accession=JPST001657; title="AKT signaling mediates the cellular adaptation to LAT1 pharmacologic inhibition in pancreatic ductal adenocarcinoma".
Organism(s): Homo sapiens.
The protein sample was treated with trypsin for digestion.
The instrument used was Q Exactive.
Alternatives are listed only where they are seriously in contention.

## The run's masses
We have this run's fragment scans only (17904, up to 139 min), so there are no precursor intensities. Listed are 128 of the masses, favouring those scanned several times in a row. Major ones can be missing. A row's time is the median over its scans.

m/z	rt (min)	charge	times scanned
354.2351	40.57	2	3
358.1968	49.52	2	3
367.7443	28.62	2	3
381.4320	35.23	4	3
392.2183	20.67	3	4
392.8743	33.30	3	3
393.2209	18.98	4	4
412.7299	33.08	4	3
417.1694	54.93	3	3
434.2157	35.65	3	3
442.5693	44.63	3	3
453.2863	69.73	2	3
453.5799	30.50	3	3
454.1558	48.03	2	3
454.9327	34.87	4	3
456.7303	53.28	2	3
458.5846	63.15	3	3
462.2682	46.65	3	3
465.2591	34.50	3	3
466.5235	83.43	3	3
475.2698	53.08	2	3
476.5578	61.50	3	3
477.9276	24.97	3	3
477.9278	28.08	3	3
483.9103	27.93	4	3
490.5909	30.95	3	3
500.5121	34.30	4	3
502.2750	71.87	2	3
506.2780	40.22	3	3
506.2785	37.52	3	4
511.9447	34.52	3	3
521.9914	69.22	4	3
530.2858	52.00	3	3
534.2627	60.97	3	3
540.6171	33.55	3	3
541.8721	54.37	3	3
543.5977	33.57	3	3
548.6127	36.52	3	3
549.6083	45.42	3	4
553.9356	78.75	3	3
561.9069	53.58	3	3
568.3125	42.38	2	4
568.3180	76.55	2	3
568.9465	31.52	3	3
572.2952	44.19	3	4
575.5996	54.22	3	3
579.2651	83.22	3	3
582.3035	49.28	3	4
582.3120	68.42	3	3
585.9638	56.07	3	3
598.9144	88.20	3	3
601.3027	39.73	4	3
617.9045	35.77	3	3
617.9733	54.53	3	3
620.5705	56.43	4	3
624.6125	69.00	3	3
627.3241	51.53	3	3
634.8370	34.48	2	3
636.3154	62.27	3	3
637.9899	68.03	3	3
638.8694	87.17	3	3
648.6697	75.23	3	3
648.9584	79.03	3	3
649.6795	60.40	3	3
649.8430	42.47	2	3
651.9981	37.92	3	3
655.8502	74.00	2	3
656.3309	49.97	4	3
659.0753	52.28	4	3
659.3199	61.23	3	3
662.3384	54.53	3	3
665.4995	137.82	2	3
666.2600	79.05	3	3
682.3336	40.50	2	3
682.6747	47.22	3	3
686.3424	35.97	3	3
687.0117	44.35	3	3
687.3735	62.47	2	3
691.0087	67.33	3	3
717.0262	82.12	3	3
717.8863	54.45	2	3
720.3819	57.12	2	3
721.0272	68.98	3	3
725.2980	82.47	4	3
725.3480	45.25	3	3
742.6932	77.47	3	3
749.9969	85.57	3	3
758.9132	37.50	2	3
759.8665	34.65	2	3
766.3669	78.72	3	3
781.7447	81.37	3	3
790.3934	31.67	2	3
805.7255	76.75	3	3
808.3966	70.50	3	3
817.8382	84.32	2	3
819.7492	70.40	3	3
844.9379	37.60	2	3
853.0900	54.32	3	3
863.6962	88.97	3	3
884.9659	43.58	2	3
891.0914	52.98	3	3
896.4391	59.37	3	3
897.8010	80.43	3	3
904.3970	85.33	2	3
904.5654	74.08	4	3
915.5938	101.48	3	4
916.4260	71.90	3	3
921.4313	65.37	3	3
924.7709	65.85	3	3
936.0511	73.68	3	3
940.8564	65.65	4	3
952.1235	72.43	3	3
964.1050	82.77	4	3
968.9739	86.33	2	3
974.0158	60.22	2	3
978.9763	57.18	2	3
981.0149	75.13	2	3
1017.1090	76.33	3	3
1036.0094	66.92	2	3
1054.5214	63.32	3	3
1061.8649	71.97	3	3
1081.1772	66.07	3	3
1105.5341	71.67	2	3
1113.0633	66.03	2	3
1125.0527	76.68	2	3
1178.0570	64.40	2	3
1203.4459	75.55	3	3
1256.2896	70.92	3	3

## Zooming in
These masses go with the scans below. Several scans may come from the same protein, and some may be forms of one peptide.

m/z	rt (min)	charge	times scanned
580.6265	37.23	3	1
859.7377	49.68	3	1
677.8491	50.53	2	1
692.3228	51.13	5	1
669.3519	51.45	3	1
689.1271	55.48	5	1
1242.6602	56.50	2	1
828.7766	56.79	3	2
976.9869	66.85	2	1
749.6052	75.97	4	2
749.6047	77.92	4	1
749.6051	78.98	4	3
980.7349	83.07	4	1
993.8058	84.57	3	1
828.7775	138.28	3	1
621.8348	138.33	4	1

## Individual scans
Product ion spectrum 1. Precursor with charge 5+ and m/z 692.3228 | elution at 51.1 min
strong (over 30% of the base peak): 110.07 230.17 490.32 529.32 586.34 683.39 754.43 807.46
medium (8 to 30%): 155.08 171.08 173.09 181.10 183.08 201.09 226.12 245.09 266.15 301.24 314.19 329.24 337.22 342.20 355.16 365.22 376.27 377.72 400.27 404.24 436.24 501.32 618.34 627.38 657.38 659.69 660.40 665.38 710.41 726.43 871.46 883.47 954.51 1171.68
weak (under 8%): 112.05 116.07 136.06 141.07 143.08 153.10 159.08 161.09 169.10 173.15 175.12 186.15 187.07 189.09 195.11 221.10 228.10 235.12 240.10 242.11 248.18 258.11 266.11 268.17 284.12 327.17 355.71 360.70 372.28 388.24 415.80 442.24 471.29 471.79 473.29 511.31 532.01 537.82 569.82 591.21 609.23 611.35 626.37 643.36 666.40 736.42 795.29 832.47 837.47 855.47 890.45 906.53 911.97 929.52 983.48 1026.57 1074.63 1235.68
Top candidate: (+229.16)-VAEPGAEATS(+79.97)STGEESGSEHPPAVPM(+15.99)HNK(+229.16)
Reliability: very weak, 25%
Next best: (+229.16)-VAEPGAEAT(+79.97)SSTGEESGSEHPPAVPM(+15.99)HNK(+229.16), very weak, 20%; (+229.16)-VAEPGAEATSS(+79.97)TGEESGSEHPPAVPM(+15.99)HNK(+229.16), very weak, 15%; (+229.16)-VAEPGAEATSSTGEES(+79.97)GSEHPPAVPM(+15.99)HNK(+229.16), very weak, 15%
Source protein: Ribosomal RNA processing protein 1 homolog B (RRP1B, Q14684), if the peptide is right
Fragment assignments for the leading candidate: 529.32 -> b3 | 683.39 -> b5 | 754.43 -> b6 | 110.07 -> imm(H) | 230.17 -> whole tag | 807.46 -> y5-CH4SO | 490.32 -> y2 | 586.34 -> y9-CH4SO++ | 883.47 -> b7 | 627.38 -> y3 | 404.24 -> y5-CH4SO++ | 376.27 -> y1 | 436.24 -> y5++ | 314.19 -> y3++ | 400.27 -> b2 | 618.34 -> y9++ | 329.24 -> b1 | 365.22 -> internal PPAV | 726.43 -> a6 | 171.08 -> internal ST-H2O | 201.09 -> internal AE | 665.38 -> b5-H2O | 155.08 -> internal PG | 355.16 -> internal AEPG | 871.46 -> y5 | 173.09 -> internal AT | 501.32 -> a3 | 266.15 -> internal PPA | 301.24 -> a1 | 1171.68 -> y9-CH4SO | 954.51 -> b8 | 226.12 -> internal PGA | 183.08 -> internal AE-H2O | 710.41 -> y4-CH4SO | 245.09 -> internal PM(+15.99) | 161.09 -> internal ST-CO | 159.08 -> internal TG | 169.10 -> internal PA | 855.47 -> a7 | 258.11 -> internal GAE | 189.09 -> internal ST | 187.07 -> internal GE | 537.82 -> y8-CH4SO++ | 284.12 -> internal EPG | 195.11 -> internal PP | 1074.63 -> y8-CH4SO | 473.29 -> y2-NH3 | 736.42 -> b6-H2O | 569.82 -> y8++ | 240.10 -> internal GAE-H2O | 235.12 -> internal HP | 1235.68 -> y9 | 626.37 -> b4 | 511.31 -> b3-H2O | 372.28 -> a2 | 266.11 -> internal EPG-H2O | 268.17 -> internal PAV | 906.53 -> y6-CH4SO | 141.07 -> internal TG-H2O

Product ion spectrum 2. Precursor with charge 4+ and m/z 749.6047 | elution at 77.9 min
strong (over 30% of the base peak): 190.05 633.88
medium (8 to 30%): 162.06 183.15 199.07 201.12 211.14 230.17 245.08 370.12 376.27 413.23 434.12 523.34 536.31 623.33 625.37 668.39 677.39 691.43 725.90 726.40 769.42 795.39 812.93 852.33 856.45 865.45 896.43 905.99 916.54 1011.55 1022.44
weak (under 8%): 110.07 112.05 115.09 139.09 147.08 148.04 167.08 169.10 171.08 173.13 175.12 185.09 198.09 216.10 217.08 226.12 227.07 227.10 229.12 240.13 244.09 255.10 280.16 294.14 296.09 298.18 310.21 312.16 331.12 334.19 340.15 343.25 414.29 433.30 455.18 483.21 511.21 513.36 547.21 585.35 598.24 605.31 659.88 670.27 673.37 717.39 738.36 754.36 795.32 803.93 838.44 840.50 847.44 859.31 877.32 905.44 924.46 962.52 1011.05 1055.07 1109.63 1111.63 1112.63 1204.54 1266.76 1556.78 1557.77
Top candidate: (+42.01)-M(+15.99)EDLDQSPLVSSSDS(+79.97)PPRPQPAFK(+229.16)
Reliability: very strong, 98%
Next best: none found
Source protein: Reticulon-4 (RTN4, Q9NQC3)
Fragment assignments: 190.05 -> b1 | 633.88 -> y9++ | 856.45 -> y14-H3PO4++ | 230.17 -> whole tag | 376.27 -> y1 | 691.43 -> y4 | 211.14 -> internal PL | 183.15 -> internal PL-CO | 668.39 -> y10-H3PO4++ | 434.12 -> b3 | 162.06 -> a1 | 916.54 -> y6 | 905.99 -> y15-H3PO4++ | 812.93 -> y13-H3PO4++ | 725.90 -> y11-H3PO4++ | 726.40 -> y11-H3PO4++ isotope | 625.37 -> y9-NH3++ | 523.34 -> y2 | 769.42 -> y12-H3PO4++ | 896.43 -> y14-H2O++ | 1011.55 -> y17-H3PO4++ isotope | 201.12 -> internal DL-CO | 370.12 -> b3-CH4SO | 245.08 -> internal ED | 244.09 -> internal DQ | 585.35 -> y8++ | 229.12 -> internal DL | 167.08 -> internal SP-H2O | 547.21 -> b4 | 298.18 -> internal SPL | 255.10 -> b2-CH4SO | 877.32 -> b7 | 226.12 -> internal PQ | 198.09 -> internal QS-H2O | 227.07 -> internal ED-H2O | 331.12 -> internal DQS | 859.31 -> b7-H2O | 185.09 -> internal SP | 1011.05 -> y17-H3PO4++ | 280.16 -> internal SPL-H2O | 216.10 -> internal QS | 598.24 -> b5-CH4SO | 905.44 -> y14++ | 169.10 -> internal PA | 217.08 -> internal ED-CO | 483.21 -> b4-CH4SO | 962.52 -> y16-H3PO4++ | 310.21 -> internal PLV | 1266.76 -> y9

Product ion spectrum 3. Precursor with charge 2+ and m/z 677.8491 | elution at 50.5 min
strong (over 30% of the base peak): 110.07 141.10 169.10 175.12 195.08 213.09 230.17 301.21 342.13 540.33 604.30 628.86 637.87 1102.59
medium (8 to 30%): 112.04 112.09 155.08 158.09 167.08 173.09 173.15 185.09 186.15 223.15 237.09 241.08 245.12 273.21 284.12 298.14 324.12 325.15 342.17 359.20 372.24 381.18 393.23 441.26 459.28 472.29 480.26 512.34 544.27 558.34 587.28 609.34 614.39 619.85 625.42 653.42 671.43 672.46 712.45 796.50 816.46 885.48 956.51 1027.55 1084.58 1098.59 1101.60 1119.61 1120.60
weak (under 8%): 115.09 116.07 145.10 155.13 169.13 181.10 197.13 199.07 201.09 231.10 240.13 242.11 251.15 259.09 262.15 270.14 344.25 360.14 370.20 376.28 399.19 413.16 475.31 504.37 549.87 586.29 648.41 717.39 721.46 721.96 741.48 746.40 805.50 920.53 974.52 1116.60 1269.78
Top candidate: (+229.16)-AAS(+79.97)VIPGSTSR
Reliability: very strong, 99%
Next best: none found
Source protein: Calcium/calmodulin-dependent protein kinase kinase 1 (CAMKK1, Q8N5S9)
Fragment assignments: 230.17 -> whole tag | 628.86 -> parent-H3PO4++ | 540.33 -> b4-H3PO4 | 604.30 -> y6 | 175.12 -> y1 | 301.21 -> b1 | 441.26 -> b3-H3PO4 | 653.42 -> b5-H3PO4 | 587.28 -> y6-NH3 | 273.21 -> a1 | 372.24 -> b2 | 956.51 -> y10-H3PO4 | 158.09 -> y1-NH3 | 885.48 -> y9-H3PO4 | 816.46 -> y8 | 245.12 -> y2-NH3 | 112.09 -> imm(R-NH3) | 717.39 -> y7 | 344.25 -> a2 | 242.11 -> internal PGS | 262.15 -> y2 | 586.29 -> y6-H2O

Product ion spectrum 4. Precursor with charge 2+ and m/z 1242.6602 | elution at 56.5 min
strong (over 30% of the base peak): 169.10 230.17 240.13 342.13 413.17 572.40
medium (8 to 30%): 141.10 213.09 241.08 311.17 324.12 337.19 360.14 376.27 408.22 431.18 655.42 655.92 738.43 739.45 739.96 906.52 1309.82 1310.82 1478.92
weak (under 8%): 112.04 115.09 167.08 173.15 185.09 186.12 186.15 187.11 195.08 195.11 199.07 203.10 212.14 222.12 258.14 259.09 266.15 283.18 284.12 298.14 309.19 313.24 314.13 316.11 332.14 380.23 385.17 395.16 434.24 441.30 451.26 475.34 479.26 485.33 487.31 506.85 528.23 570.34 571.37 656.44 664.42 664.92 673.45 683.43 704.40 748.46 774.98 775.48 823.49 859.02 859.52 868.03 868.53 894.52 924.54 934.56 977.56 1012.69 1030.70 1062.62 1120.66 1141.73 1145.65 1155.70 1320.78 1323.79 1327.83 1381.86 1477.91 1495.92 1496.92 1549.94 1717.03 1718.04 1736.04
Top candidate: (+42.01)-SETAPAAPAAPAPAEK(+229.16)T(+79.97)PVK(+229.16)
Reliability: very strong, 99%
Next best: none found
Source protein: Histone H1.4 (H1-4, P10412)
Fragment assignments: 342.13 -> b3-H2O | 240.13 -> internal APA | 413.17 -> b4-H2O | 169.10 -> internal AP | 572.40 -> y3 | 230.17 -> whole tag | 376.27 -> y1 | 360.14 -> b3 | 241.08 -> b2-H2O | 141.10 -> internal AP-CO | 408.22 -> internal PAAPA | 739.96 -> y10-H3PO4++ isotope | 431.18 -> b4 | 1310.82 -> y8-H3PO4 isotope | 337.19 -> internal PAAP | 1309.82 -> y8-H3PO4 | 1478.92 -> y10-H3PO4 isotope | 311.17 -> internal APAA | 739.45 -> y10-H3PO4++ | 479.26 -> internal PAAPAA | 1477.91 -> y10-H3PO4 | 1012.69 -> y5-H3PO4 | 259.09 -> b2 | 1718.04 -> y13-H3PO4 isotope | 266.15 -> internal PAP | 823.49 -> internal PAPAEK(+229.16) | 332.14 -> a3 | 775.48 -> y11-H3PO4++ isotope | 528.23 -> b5 | 1141.73 -> y6-H3PO4 | 1717.03 -> y13-H3PO4 | 859.02 -> y13-H3PO4++ | 475.34 -> y2 | 774.98 -> y11-H3PO4++ | 298.14 -> internal PAE | 487.31 -> internal EK(+229.16)

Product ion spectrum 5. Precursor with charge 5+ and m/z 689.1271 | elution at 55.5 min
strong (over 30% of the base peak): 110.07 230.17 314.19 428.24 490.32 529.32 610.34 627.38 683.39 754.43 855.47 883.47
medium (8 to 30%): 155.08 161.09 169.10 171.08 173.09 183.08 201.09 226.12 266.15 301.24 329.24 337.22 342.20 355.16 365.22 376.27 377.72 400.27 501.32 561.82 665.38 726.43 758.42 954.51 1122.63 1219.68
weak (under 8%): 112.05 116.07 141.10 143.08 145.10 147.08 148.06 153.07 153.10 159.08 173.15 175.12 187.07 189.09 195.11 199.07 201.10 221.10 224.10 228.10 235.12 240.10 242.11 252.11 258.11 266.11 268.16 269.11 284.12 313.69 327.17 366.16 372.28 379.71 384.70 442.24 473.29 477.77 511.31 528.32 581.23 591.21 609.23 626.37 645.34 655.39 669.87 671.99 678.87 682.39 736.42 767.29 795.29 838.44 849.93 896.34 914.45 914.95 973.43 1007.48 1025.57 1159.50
Top candidate: (+229.16)-VAEPGAEATSSTGEES(+79.97)GSEHPPAVPMHNK(+229.16)
Reliability: weak, 55%
Next best: (+229.16)-VAEPGAEATSSTGEESGS(+79.97)EHPPAVPMHNK(+229.16), weak, 40%
Source protein: Ribosomal RNA processing protein 1 homolog B (RRP1B, Q14684)
Fragment assignments for the leading candidate: 529.32 -> b3 | 683.39 -> b5 | 855.47 -> y5 | 110.07 -> imm(H) | 754.43 -> b6 | 490.32 -> y2 | 610.34 -> y9++ | 230.17 -> whole tag | 314.19 -> y3++ | 428.24 -> y5++ | 627.38 -> y3 | 883.47 -> b7 | 376.27 -> y1 | 400.27 -> b2 | 365.22 -> internal PPAV | 329.24 -> b1 | 1219.68 -> y9 | 726.43 -> a6 | 171.08 -> internal TS-H2O | 355.16 -> internal AEPG | 155.08 -> internal PG | 201.09 -> internal AE | 266.15 -> internal PPA | 758.42 -> y4 | 501.32 -> a3 | 173.09 -> internal AT | 665.38 -> b5-H2O | 561.82 -> y8++ | 954.51 -> b8 | 169.10 -> internal PA | 301.24 -> a1 | 161.09 -> internal TS-CO | 1122.63 -> y8 | 226.12 -> internal PGA | 183.08 -> internal AE-H2O | 626.37 -> b4 | 159.08 -> internal TG | 187.07 -> internal GE | 258.11 -> internal GAE | 189.09 -> internal TS | 379.71 -> y4++ | 284.12 -> internal EPG | 473.29 -> y2-NH3 | 1007.48 -> y17-H3PO4++ | 736.42 -> b6-H2O | 268.16 -> internal PAV | 235.12 -> internal HP | 655.39 -> a5 | 511.31 -> b3-H2O | 252.11 -> internal HN | 914.95 -> y15-H3PO4++ isotope | 240.10 -> internal GAE-H2O | 1025.57 -> y7 | 366.16 -> internal PMH | 477.77 -> y6++ | 145.10 -> internal AT-CO | 195.11 -> internal PP | 678.87 -> y10++ | 914.45 -> y15-H3PO4++ | 838.44 -> y5-NH3 | 266.11 -> internal EPG-H2O | 372.28 -> a2 | 269.11 -> internal MH | 849.93 -> y14-H3PO4++ | 141.10 -> internal PA-CO

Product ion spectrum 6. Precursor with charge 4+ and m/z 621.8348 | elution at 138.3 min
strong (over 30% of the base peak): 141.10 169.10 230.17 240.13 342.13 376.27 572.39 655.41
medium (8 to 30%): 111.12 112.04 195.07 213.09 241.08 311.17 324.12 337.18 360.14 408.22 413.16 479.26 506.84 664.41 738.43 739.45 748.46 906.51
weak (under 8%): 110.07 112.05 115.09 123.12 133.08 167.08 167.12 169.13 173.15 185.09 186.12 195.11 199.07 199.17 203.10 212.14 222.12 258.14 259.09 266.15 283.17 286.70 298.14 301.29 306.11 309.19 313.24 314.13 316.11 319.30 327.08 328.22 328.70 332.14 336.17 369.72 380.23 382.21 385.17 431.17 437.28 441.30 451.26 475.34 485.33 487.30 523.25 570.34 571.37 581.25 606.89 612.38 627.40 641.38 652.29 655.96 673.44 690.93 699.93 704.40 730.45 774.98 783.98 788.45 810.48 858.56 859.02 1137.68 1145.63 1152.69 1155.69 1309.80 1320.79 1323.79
The same neutral mass as scan 4, at another charge, but 82 min later. Shared peaks include that scan's b2, b3, b4, y1, y2 and y3.
Top candidate: (+42.01)-SETAPAAPAAPAPAEK(+229.16)T(+79.97)PVK(+229.16)
Reliability: very strong, 99%
Next best: none found
Source protein: Histone H1.4 (H1-4, P10412)
Fragment assignments: 342.13 -> b3-H2O | 240.13 -> internal APA | 572.39 -> y3 | 655.41 -> y8-H3PO4++ | 230.17 -> whole tag | 376.27 -> y1 | 241.08 -> b2-H2O | 413.16 -> b4-H2O | 739.45 -> y10-H3PO4++ | 408.22 -> internal PAAPA | 360.14 -> b3 | 337.18 -> internal PAAP | 479.26 -> internal PAAPAA | 311.17 -> internal APAA | 506.84 -> y5-H3PO4++ | 571.37 -> y6-H3PO4++ | 690.93 -> y9-H3PO4++ | 259.09 -> b2 | 266.15 -> internal PAP | 606.89 -> y7-H3PO4++ | 704.40 -> y8++ | 774.98 -> y11-H3PO4++ | 298.14 -> internal PAE | 475.34 -> y2 | 431.17 -> b4 | 332.14 -> a3 | 652.29 -> b7-H2O | 788.45 -> y10++ | 810.48 -> y12-H3PO4++ | 581.25 -> b6-H2O | 286.70 -> y3++ | 328.22 -> y4-H3PO4++ | 1309.80 -> y8-H3PO4 | 859.02 -> y13-H3PO4++

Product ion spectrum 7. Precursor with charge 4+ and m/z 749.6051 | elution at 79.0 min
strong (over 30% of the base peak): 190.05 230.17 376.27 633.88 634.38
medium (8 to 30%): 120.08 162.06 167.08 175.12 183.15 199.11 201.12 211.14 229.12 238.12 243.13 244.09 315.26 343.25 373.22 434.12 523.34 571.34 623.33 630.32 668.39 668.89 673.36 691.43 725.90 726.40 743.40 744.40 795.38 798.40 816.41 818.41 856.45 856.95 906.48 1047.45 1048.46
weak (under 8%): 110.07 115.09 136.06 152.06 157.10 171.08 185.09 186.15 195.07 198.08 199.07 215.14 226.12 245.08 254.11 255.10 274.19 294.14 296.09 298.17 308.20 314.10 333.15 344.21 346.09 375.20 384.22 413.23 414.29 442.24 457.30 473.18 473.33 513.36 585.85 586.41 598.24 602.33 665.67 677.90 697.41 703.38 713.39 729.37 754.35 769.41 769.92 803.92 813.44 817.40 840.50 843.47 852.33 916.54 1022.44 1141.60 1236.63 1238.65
Same precursor as scan 2. Recurring here: that scan's b1, b3, y1, y2, y4, y6 and y9++.
Top candidate: (+42.01)-M(+15.99)EDLDQSPLVSSSDS(+79.97)PPRPQPAFK(+229.16)
Reliability: strong, 90%
Next best: none found
Source protein: Reticulon-4 (RTN4, Q9NQC3)
Fragment assignments: 190.05 -> b1 | 634.38 -> y9++ isotope | 230.17 -> whole tag | 633.88 -> y9++ | 376.27 -> y1 | 120.08 -> imm(F) | 726.40 -> y11-H3PO4++ isotope | 162.06 -> a1 | 856.45 -> y14-H3PO4++ | 434.12 -> b3 | 668.89 -> y10-H3PO4++ isotope | 691.43 -> y4 | 725.90 -> y11-H3PO4++ | 668.39 -> y10-H3PO4++ | 523.34 -> y2 | 818.41 -> y12++ | 298.17 -> internal SPL | 916.54 -> y6 | 769.92 -> y12-H3PO4++ isotope | 598.24 -> b5-CH4SO | 255.10 -> b2-CH4SO | 769.41 -> y12-H3PO4++ | 473.18 -> internal EDLD

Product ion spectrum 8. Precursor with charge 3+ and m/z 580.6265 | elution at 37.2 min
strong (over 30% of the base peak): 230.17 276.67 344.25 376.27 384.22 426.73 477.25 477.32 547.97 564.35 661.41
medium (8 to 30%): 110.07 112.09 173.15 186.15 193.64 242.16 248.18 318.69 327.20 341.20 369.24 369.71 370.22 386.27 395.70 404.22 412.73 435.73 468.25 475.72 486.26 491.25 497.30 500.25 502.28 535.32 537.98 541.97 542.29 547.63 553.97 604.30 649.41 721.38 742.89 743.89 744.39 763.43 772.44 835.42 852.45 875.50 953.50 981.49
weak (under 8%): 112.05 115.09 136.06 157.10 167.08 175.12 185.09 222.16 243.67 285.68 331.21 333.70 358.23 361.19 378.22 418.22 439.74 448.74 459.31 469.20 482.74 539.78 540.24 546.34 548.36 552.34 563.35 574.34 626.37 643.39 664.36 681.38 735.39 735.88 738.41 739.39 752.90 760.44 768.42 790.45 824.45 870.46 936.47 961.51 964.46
Top candidate: (+229.16)-RPS(+79.97)EGNEPSTK(+229.16)
Reliability: very strong, 99%
Next best: none found
Source protein: Transmembrane protein 237 (TMEM237, Q96Q45)
Fragment assignments: 230.17 -> whole tag | 661.41 -> y4 | 376.27 -> y1 | 564.35 -> y3 | 477.32 -> y2 | 276.67 -> b3-H3PO4++ | 547.97 -> parent-H3PO4+++ | 426.73 -> b6-H3PO4++ | 491.25 -> b7-H3PO4++ | 341.20 -> b4-H3PO4++ | 386.27 -> b1 | 772.44 -> y5-H2O | 852.45 -> b6-H3PO4 | 475.72 -> b6++ | 981.49 -> b7-H3PO4 | 369.71 -> b5-H3PO4++ | 112.09 -> imm(R-NH3) | 193.64 -> b1++ | 242.16 -> b2++ | 790.45 -> y5 | 331.21 -> y4++ | 539.78 -> b8-H3PO4++ | 643.39 -> y4-H2O | 459.31 -> y2-H2O | 961.51 -> y7 | 546.34 -> y3-H2O | 738.41 -> b5-H3PO4 | 552.34 -> b3-H3PO4 | 681.38 -> b4-H3PO4 | 540.24 -> b7++

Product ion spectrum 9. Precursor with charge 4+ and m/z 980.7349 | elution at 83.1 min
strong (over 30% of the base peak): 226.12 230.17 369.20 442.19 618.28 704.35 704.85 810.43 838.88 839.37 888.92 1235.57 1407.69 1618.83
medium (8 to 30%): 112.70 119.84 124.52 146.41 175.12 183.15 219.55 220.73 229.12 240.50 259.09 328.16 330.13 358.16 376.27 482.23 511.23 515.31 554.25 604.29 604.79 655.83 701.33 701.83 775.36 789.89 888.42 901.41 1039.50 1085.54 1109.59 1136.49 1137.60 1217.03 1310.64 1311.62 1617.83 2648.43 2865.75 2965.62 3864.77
Top candidate: (+229.16)-ERPES(+79.97)PMVPSEQVVEEAVPLPPQALTTSQDGHR
Reliability: strong, 90%
Next best: none found
Source protein: FK506-binding protein 15 (FKBP15, Q5T1M5)
Fragment assignments: 618.28 -> b8++ | 838.88 -> b12++ | 369.20 -> y3 | 704.85 -> y13++ isotope | 704.35 -> y13++ | 888.92 -> b13++ isotope | 810.43 -> b5-H3PO4 | 1407.69 -> y13 | 1618.83 -> y15 isotope | 442.19 -> internal PSEQ | 230.17 -> whole tag | 1235.57 -> b8 | 226.12 -> internal PQ | 1617.83 -> y15 | 175.12 -> y1 | 789.89 -> b12-H3PO4++ | 888.42 -> b13++ | 901.41 -> y8 | 229.12 -> internal VE | 701.83 -> b10-H2O++ isotope | 515.31 -> b2 | 701.33 -> b10-H2O++ | 1137.60 -> b8-H3PO4 | 1085.54 -> y10 | 1310.64 -> y12 | 358.16 -> internal VEE | 1136.49 -> b7 | 330.13 -> internal EEA | 655.83 -> y12++ | 259.09 -> internal EE | 328.16 -> internal PMV

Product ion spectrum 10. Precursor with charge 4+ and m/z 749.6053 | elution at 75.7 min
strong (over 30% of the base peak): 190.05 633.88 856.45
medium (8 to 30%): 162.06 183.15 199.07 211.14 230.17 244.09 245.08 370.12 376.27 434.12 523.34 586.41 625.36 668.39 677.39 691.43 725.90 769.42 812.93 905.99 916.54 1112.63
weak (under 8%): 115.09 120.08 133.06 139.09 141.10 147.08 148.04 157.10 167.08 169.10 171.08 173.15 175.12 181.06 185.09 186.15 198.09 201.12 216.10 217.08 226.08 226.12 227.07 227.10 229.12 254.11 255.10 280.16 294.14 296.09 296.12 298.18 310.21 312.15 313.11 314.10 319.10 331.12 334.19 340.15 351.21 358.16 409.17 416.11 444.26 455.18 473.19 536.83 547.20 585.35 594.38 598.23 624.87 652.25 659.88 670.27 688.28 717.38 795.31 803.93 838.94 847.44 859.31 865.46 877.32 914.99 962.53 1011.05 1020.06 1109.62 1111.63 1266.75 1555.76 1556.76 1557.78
Same precursor as scan 7, but 3 min earlier. Shared peaks include scan 7's b1, b3, y1, y2, y4, y6 and y9++.
Top candidate: (+42.01)-M(+15.99)EDLDQSPLVSSSDS(+79.97)PPRPQPAFK(+229.16)
Reliability: very strong, 98%
Next best: none found
Source protein: Reticulon-4 (RTN4, Q9NQC3)
Fragment assignments: 190.05 -> b1 | 633.88 -> y9++ | 856.45 -> y14-H3PO4++ | 691.43 -> y4 | 183.15 -> internal PL-CO | 230.17 -> whole tag | 668.39 -> y10-H3PO4++ | 376.27 -> y1 | 916.54 -> y6 | 211.14 -> internal PL | 434.12 -> b3 | 769.42 -> y12-H3PO4++ | 812.93 -> y13-H3PO4++ | 905.99 -> y15-H3PO4++ | 162.06 -> a1 | 523.34 -> y2 | 725.90 -> y11-H3PO4++ | 244.09 -> internal DQ | 245.08 -> internal ED | 625.36 -> y9-NH3++ | 370.12 -> b3-CH4SO | 229.12 -> internal DL | 585.35 -> y8++ | 547.20 -> b4 | 473.19 -> internal EDLD | 255.10 -> b2-CH4SO | 227.07 -> internal ED-H2O | 298.18 -> internal SPL | 201.12 -> internal DL-CO | 185.09 -> internal SP | 1011.05 -> y17-H3PO4++ | 331.12 -> internal DQS | 351.21 -> internal PPR | 226.12 -> internal PQ | 1266.75 -> y9 | 167.08 -> internal SP-H2O | 310.21 -> internal PLV | 877.32 -> b7 | 313.11 -> internal DQS-H2O | 536.83 -> y7++ | 962.53 -> y16-H3PO4++ | 217.08 -> internal ED-CO | 340.15 -> internal EDL-H2O | 598.23 -> b5-CH4SO | 859.31 -> b7-H2O | 319.10 -> b2 | 280.16 -> internal SPL-H2O | 120.08 -> imm(F) | 216.10 -> internal QS | 198.09 -> internal QS-H2O | 594.38 -> y3 | 358.16 -> internal EDL | 416.11 -> b3-H2O | 157.10 -> internal SP-CO | 169.10 -> internal PA | 141.10 -> internal PA-CO

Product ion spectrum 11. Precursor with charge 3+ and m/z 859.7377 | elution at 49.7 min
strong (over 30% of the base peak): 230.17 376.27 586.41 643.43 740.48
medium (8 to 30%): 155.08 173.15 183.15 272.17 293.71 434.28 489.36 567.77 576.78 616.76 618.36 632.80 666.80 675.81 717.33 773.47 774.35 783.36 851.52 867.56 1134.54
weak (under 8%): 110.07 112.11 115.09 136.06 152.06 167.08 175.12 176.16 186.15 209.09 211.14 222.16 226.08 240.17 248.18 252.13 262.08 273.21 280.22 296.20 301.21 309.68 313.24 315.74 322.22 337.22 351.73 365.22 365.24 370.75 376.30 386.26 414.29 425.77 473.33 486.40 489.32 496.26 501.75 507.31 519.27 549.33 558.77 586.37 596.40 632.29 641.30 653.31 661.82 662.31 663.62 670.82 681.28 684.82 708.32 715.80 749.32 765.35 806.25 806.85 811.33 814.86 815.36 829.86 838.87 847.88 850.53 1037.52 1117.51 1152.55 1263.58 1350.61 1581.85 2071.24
Top candidate: (+229.16)-YRS(+79.97)QSGEDESM(+15.99)NQPGPIK(+229.16)
Reliability: moderate, 65%
Next best: (+229.16)-YRSQSGEDES(+79.97)M(+15.99)NQPGPIK(+229.16), very weak, 20%; (+229.16)-YRSQS(+79.97)GEDESM(+15.99)NQPGPIK(+229.16), very weak, 10%
Source protein: Peroxisomal ATPase PEX1 (PEX1, O43933)
Fragment assignments for the leading candidate: 740.48 -> y5 | 376.27 -> y1 | 230.17 -> whole tag | 643.43 -> y4 | 586.41 -> y3 | 567.77 -> b8-H3PO4++ | 616.76 -> b8++ | 489.36 -> y2 | 155.08 -> internal PG | 675.81 -> b10-H3PO4++ | 293.71 -> y3++ | 851.52 -> y6-NH3 | 183.15 -> internal PI-CO | 618.36 -> b3-H3PO4 | 1134.54 -> b8-H3PO4 | 632.80 -> b9-H3PO4++ isotope | 632.29 -> b9-H3PO4++ | 309.68 -> b3-H3PO4++ | 370.75 -> y5++ | 715.80 -> b10-H2O++ | 1263.58 -> b9-H3PO4 | 681.28 -> b9++ | 252.13 -> internal PGP | 1350.61 -> b10-H3PO4 | 365.24 -> a1 | 365.22 -> internal PGPI | 322.22 -> y4++ | 549.33 -> b2 | 262.08 -> internal M(+15.99)N | 749.32 -> b11-H3PO4++ | 211.14 -> internal PI

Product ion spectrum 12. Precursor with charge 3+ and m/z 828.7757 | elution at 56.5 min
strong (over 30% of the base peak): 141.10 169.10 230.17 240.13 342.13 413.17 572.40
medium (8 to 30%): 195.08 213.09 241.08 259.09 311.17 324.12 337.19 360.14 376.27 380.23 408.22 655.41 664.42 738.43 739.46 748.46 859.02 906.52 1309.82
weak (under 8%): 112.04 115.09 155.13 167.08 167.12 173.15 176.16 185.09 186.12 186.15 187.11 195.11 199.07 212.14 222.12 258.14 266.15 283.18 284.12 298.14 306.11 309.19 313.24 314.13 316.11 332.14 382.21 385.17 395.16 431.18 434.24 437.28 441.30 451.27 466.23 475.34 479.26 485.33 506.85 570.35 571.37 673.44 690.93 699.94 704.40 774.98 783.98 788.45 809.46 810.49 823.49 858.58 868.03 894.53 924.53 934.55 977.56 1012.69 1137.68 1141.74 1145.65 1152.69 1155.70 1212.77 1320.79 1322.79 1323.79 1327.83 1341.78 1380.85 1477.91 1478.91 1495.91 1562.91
Same neutral mass as scan 4, in a different charge state and at about the same time. Shared peaks include scan 4's b2, b3, b4, y1, y2 and y3.
Top candidate: (+42.01)-SETAPAAPAAPAPAEK(+229.16)T(+79.97)PVK(+229.16)
Reliability: very strong, 99%
Next best: none found
Source protein: Histone H1.4 (H1-4, P10412)
Fragment assignments: 342.13 -> b3-H2O | 169.10 -> internal AP | 240.13 -> internal APA | 572.40 -> y3 | 141.10 -> internal AP-CO | 413.17 -> b4-H2O | 230.17 -> whole tag | 655.41 -> y8-H3PO4++ | 739.46 -> y10-H3PO4++ | 376.27 -> y1 | 241.08 -> b2-H2O | 408.22 -> internal PAAPA | 360.14 -> b3 | 337.19 -> internal PAAP | 311.17 -> internal APAA | 1309.82 -> y8-H3PO4 | 859.02 -> y13-H3PO4++ | 259.09 -> b2 | 774.98 -> y11-H3PO4++ | 431.18 -> b4 | 266.15 -> internal PAP | 479.26 -> internal PAAPAA | 506.85 -> y5-H3PO4++ | 1478.91 -> y10-H3PO4 isotope | 1477.91 -> y10-H3PO4 | 690.93 -> y9-H3PO4++ | 332.14 -> a3 | 1012.69 -> y5-H3PO4 | 298.14 -> internal PAE | 788.45 -> y10++ | 571.37 -> y6-H3PO4++ | 823.49 -> internal PAPAEK(+229.16) | 704.40 -> y8++ | 475.34 -> y2 | 894.53 -> y14-H3PO4++ | 1141.74 -> y6-H3PO4 | 1380.85 -> y9-H3PO4 | 1212.77 -> y7-H3PO4 | 810.49 -> y12-H3PO4++ | 466.23 -> internal PAPAE

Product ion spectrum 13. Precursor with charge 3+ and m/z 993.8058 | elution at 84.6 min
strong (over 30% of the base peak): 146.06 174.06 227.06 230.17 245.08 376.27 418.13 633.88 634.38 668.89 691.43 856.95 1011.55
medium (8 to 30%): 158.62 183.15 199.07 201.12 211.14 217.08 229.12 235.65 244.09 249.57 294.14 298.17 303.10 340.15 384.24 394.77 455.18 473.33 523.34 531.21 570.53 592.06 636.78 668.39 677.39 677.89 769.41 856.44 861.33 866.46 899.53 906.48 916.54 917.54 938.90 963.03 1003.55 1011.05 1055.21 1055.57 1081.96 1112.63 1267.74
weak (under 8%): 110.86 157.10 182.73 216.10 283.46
Compared with scan 2, this peptide measures about 15.99 Da lighter. Shared peaks include scan 2's y1, y2, y4, y6 and y9++. Moved by the same mass: that scan's b1 to 174.06, b3 to 418.13, b4 to 531.21, b7 to 861.33.
Top candidate: (+42.01)-MEDLDQSPLVSSSDS(+79.97)PPRPQPAFK(+229.16)
Reliability: moderate, 70%
Next best: (+42.01)-MEDLDQSPLVSSS(+79.97)DSPPRPQPAFK(+229.16), very weak, 20%
Source protein: Reticulon-4 (RTN4, Q9NQC3)
Fragment assignments for the leading candidate: 634.38 -> y9++ isotope | 633.88 -> y9++ | 174.06 -> b1 | 418.13 -> b3 | 230.17 -> whole tag | 376.27 -> y1 | 691.43 -> y4 | 1011.55 -> y17-H3PO4++ isotope | 146.06 -> a1 | 303.10 -> b2 | 531.21 -> b4 | 523.34 -> y2 | 916.54 -> y6 | 1011.05 -> y17-H3PO4++ | 298.17 -> internal SPL | 856.44 -> y14-H3PO4++ | 668.39 -> y10-H3PO4++ | 769.41 -> y12-H3PO4++ | 861.33 -> b7

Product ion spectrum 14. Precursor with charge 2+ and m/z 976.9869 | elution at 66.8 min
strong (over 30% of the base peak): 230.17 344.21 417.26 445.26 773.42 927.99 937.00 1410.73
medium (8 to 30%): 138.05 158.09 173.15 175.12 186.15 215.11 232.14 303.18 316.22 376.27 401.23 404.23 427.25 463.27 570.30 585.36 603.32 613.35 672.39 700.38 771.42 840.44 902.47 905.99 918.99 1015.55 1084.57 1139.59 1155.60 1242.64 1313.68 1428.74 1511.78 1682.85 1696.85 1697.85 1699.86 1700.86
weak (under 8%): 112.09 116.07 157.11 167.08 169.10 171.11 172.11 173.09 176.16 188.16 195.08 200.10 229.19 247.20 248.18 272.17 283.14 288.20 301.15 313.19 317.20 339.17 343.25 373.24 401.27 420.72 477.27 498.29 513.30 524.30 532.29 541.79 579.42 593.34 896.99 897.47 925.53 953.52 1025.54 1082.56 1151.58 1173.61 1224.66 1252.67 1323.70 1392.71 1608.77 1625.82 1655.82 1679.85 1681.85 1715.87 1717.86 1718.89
Top candidate: (+229.16)-NTPASAS(+79.97)LEGLAQTAGR
Reliability: very strong, 99%
Next best: none found
Source protein: Transmembrane protein 237 (TMEM237, Q96Q45)
Fragment assignments: 230.17 -> whole tag | 344.21 -> b1 | 927.99 -> parent-H3PO4++ | 1410.73 -> y15-H3PO4 | 417.26 -> a2 | 445.26 -> b2 | 773.42 -> y8 | 175.12 -> y1 | 316.22 -> a1 | 613.35 -> b4 | 700.38 -> b5 | 1242.64 -> y13-H3PO4 | 1015.55 -> y10 | 1155.60 -> y12-H3PO4 | 840.44 -> b7-H3PO4 | 1084.57 -> y11-H3PO4 | 1511.78 -> y16-H3PO4 | 603.32 -> y6 | 158.09 -> y1-NH3 | 1313.68 -> y14-H3PO4 | 404.23 -> y4 | 1139.59 -> b10-H3PO4 | 427.25 -> b2-H2O | 672.39 -> a5 | 902.47 -> y9 | 215.11 -> y2-NH3 | 771.42 -> b6 | 232.14 -> y2 | 303.18 -> y3 | 585.36 -> a4 | 1252.67 -> b11-H3PO4 | 112.09 -> imm(R-NH3) | 157.11 -> y1-H2O | 953.52 -> b8-H3PO4 | 1082.56 -> b9-H3PO4 | 532.29 -> y5 | 200.10 -> internal AQ | 172.11 -> internal AQ-CO | 283.14 -> internal AQT-H2O | 1323.70 -> b12-H3PO4 | 301.15 -> internal AQT | 524.30 -> b3-H2O | 173.09 -> internal TA | 171.11 -> internal GL | 313.19 -> internal LAQ | 169.10 -> internal PA

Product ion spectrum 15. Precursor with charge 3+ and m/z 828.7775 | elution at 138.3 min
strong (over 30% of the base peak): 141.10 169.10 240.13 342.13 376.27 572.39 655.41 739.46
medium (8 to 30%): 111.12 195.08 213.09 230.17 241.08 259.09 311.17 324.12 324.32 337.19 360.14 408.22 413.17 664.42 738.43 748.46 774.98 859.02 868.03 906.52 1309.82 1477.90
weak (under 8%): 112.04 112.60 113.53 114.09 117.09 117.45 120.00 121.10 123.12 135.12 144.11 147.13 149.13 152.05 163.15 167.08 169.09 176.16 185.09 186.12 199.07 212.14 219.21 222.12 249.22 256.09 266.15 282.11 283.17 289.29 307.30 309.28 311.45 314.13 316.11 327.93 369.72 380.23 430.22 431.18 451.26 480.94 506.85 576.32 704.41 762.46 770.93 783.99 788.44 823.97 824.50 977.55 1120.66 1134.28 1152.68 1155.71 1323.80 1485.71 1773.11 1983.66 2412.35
The same neutral mass as scan 6, in a different charge state and at about the same time. Recurring here: scan 6's b2, b3, b4, y1, y3, y8++ and y10++.
Top candidate: (+42.01)-SETAPAAPAAPAPAEK(+229.16)T(+79.97)PVK(+229.16)
Reliability: very strong, 99%
Next best: none found
Source protein: Histone H1.4 (H1-4, P10412)
Fragment assignments: 342.13 -> b3-H2O | 240.13 -> internal APA | 572.39 -> y3 | 655.41 -> y8-H3PO4++ | 739.46 -> y10-H3PO4++ | 376.27 -> y1 | 413.17 -> b4-H2O | 230.17 -> whole tag | 859.02 -> y13-H3PO4++ | 241.08 -> b2-H2O | 360.14 -> b3 | 408.22 -> internal PAAPA | 337.19 -> internal PAAP | 259.09 -> b2 | 311.17 -> internal APAA | 774.98 -> y11-H3PO4++ | 1309.82 -> y8-H3PO4 | 1477.90 -> y10-H3PO4 | 704.41 -> y8++ | 266.15 -> internal PAP | 506.85 -> y5-H3PO4++ | 431.18 -> b4 | 788.44 -> y10++ | 823.97 -> y11++

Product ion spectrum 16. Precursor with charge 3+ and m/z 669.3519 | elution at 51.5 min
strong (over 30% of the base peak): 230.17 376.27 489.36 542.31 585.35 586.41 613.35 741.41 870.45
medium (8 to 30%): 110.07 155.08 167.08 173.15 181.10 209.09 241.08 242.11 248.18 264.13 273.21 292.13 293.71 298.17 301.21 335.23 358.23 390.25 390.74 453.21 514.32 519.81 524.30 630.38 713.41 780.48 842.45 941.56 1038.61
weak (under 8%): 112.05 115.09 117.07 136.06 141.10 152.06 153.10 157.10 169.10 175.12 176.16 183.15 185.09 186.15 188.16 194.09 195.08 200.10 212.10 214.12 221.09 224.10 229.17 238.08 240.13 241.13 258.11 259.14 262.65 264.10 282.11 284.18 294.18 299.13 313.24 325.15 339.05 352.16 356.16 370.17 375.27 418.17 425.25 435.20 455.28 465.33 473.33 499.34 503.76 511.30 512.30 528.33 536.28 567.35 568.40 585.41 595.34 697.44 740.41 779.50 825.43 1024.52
Top candidate: (+229.16)-AGPSAQEPGSQT(+79.97)PLK(+229.16)
Reliability: strong, 90%
Next best: (+229.16)-AGPSAQEPGS(+79.97)QTPLK(+229.16), very weak, 5%
Source protein: C-Jun-amino-terminal kinase-interacting protein 4 (SPAG9, O60271)
Fragment assignments for the leading candidate: 586.41 -> y3 | 376.27 -> y1 | 230.17 -> whole tag | 741.41 -> b6 | 870.45 -> b7 | 613.35 -> b5 | 542.31 -> b4 | 489.36 -> y2 | 585.35 -> a5 | 842.45 -> a7 | 524.30 -> b4-H2O | 301.21 -> b1 | 713.41 -> a6 | 358.23 -> b2 | 155.08 -> internal GP | 519.81 -> y8-H3PO4++ | 514.32 -> a4 | 242.11 -> internal GPS | 273.21 -> a1 | 335.23 -> y4-H3PO4++ | 1038.61 -> y8-H3PO4 | 293.71 -> y3++ | 167.08 -> internal PS-H2O | 941.56 -> y7-H3PO4 | 370.17 -> internal PGSQ | 224.10 -> internal GPS-H2O | 595.34 -> b5-H2O | 568.40 -> y3-H2O | 200.10 -> internal AQ | 185.09 -> internal PS | 157.10 -> internal PS-CO | 258.11 -> internal QE | 455.28 -> b3 | 1024.52 -> b9

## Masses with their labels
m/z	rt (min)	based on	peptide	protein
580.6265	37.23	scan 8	(+229.16)-RPS(+79.97)EGNEPSTK(+229.16)	TMEM237
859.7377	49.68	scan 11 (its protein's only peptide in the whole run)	(+229.16)-YRS(+79.97)QSGEDESM(+15.99)NQPGPIK(+229.16) (site uncertain)	PEX1 (rests on one peptide)
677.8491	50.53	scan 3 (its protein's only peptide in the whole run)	(+229.16)-AAS(+79.97)VIPGSTSR	CAMKK1 (rests on one peptide)
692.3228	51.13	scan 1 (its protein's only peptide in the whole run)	(+229.16)-VAEPGAEATS(+79.97)STGEESGSEHPPAVPM(+15.99)HNK(+229.16) (only a guess)	RRP1B, if the peptide is right (rests on one peptide)
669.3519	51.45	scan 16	(+229.16)-AGPSAQEPGSQT(+79.97)PLK(+229.16) (site uncertain)	SPAG9
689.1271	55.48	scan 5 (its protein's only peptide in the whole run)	(+229.16)-VAEPGAEATSSTGEES(+79.97)GSEHPPAVPMHNK(+229.16) (site uncertain)	RRP1B (rests on one peptide)
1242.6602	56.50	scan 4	(+42.01)-SETAPAAPAAPAPAEK(+229.16)T(+79.97)PVK(+229.16)	H1-4
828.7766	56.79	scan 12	(+42.01)-SETAPAAPAAPAPAEK(+229.16)T(+79.97)PVK(+229.16)	H1-4
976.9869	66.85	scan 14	(+229.16)-NTPASAS(+79.97)LEGLAQTAGR	TMEM237
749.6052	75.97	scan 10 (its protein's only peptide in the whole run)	(+42.01)-M(+15.99)EDLDQSPLVSSSDS(+79.97)PPRPQPAFK(+229.16)	RTN4 (rests on one peptide)
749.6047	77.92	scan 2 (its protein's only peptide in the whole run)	(+42.01)-M(+15.99)EDLDQSPLVSSSDS(+79.97)PPRPQPAFK(+229.16)	RTN4 (rests on one peptide)
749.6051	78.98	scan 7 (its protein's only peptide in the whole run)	(+42.01)-M(+15.99)EDLDQSPLVSSSDS(+79.97)PPRPQPAFK(+229.16)	RTN4 (rests on one peptide)
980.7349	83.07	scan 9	(+229.16)-ERPES(+79.97)PMVPSEQVVEEAVPLPPQALTTSQDGHR	FKBP15
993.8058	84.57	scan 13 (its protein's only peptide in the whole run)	(+42.01)-MEDLDQSPLVSSSDS(+79.97)PPRPQPAFK(+229.16) (site uncertain)	RTN4 (rests on one peptide)
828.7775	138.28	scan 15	(+42.01)-SETAPAAPAAPAPAEK(+229.16)T(+79.97)PVK(+229.16)	H1-4
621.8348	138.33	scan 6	(+42.01)-SETAPAAPAAPAPAEK(+229.16)T(+79.97)PVK(+229.16)	H1-4

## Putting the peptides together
- Scans 8 and 14: 2 peptides of Transmembrane protein 237 (TMEM237, Q96Q45). These scans cover residues 43-70 of its 408 residues.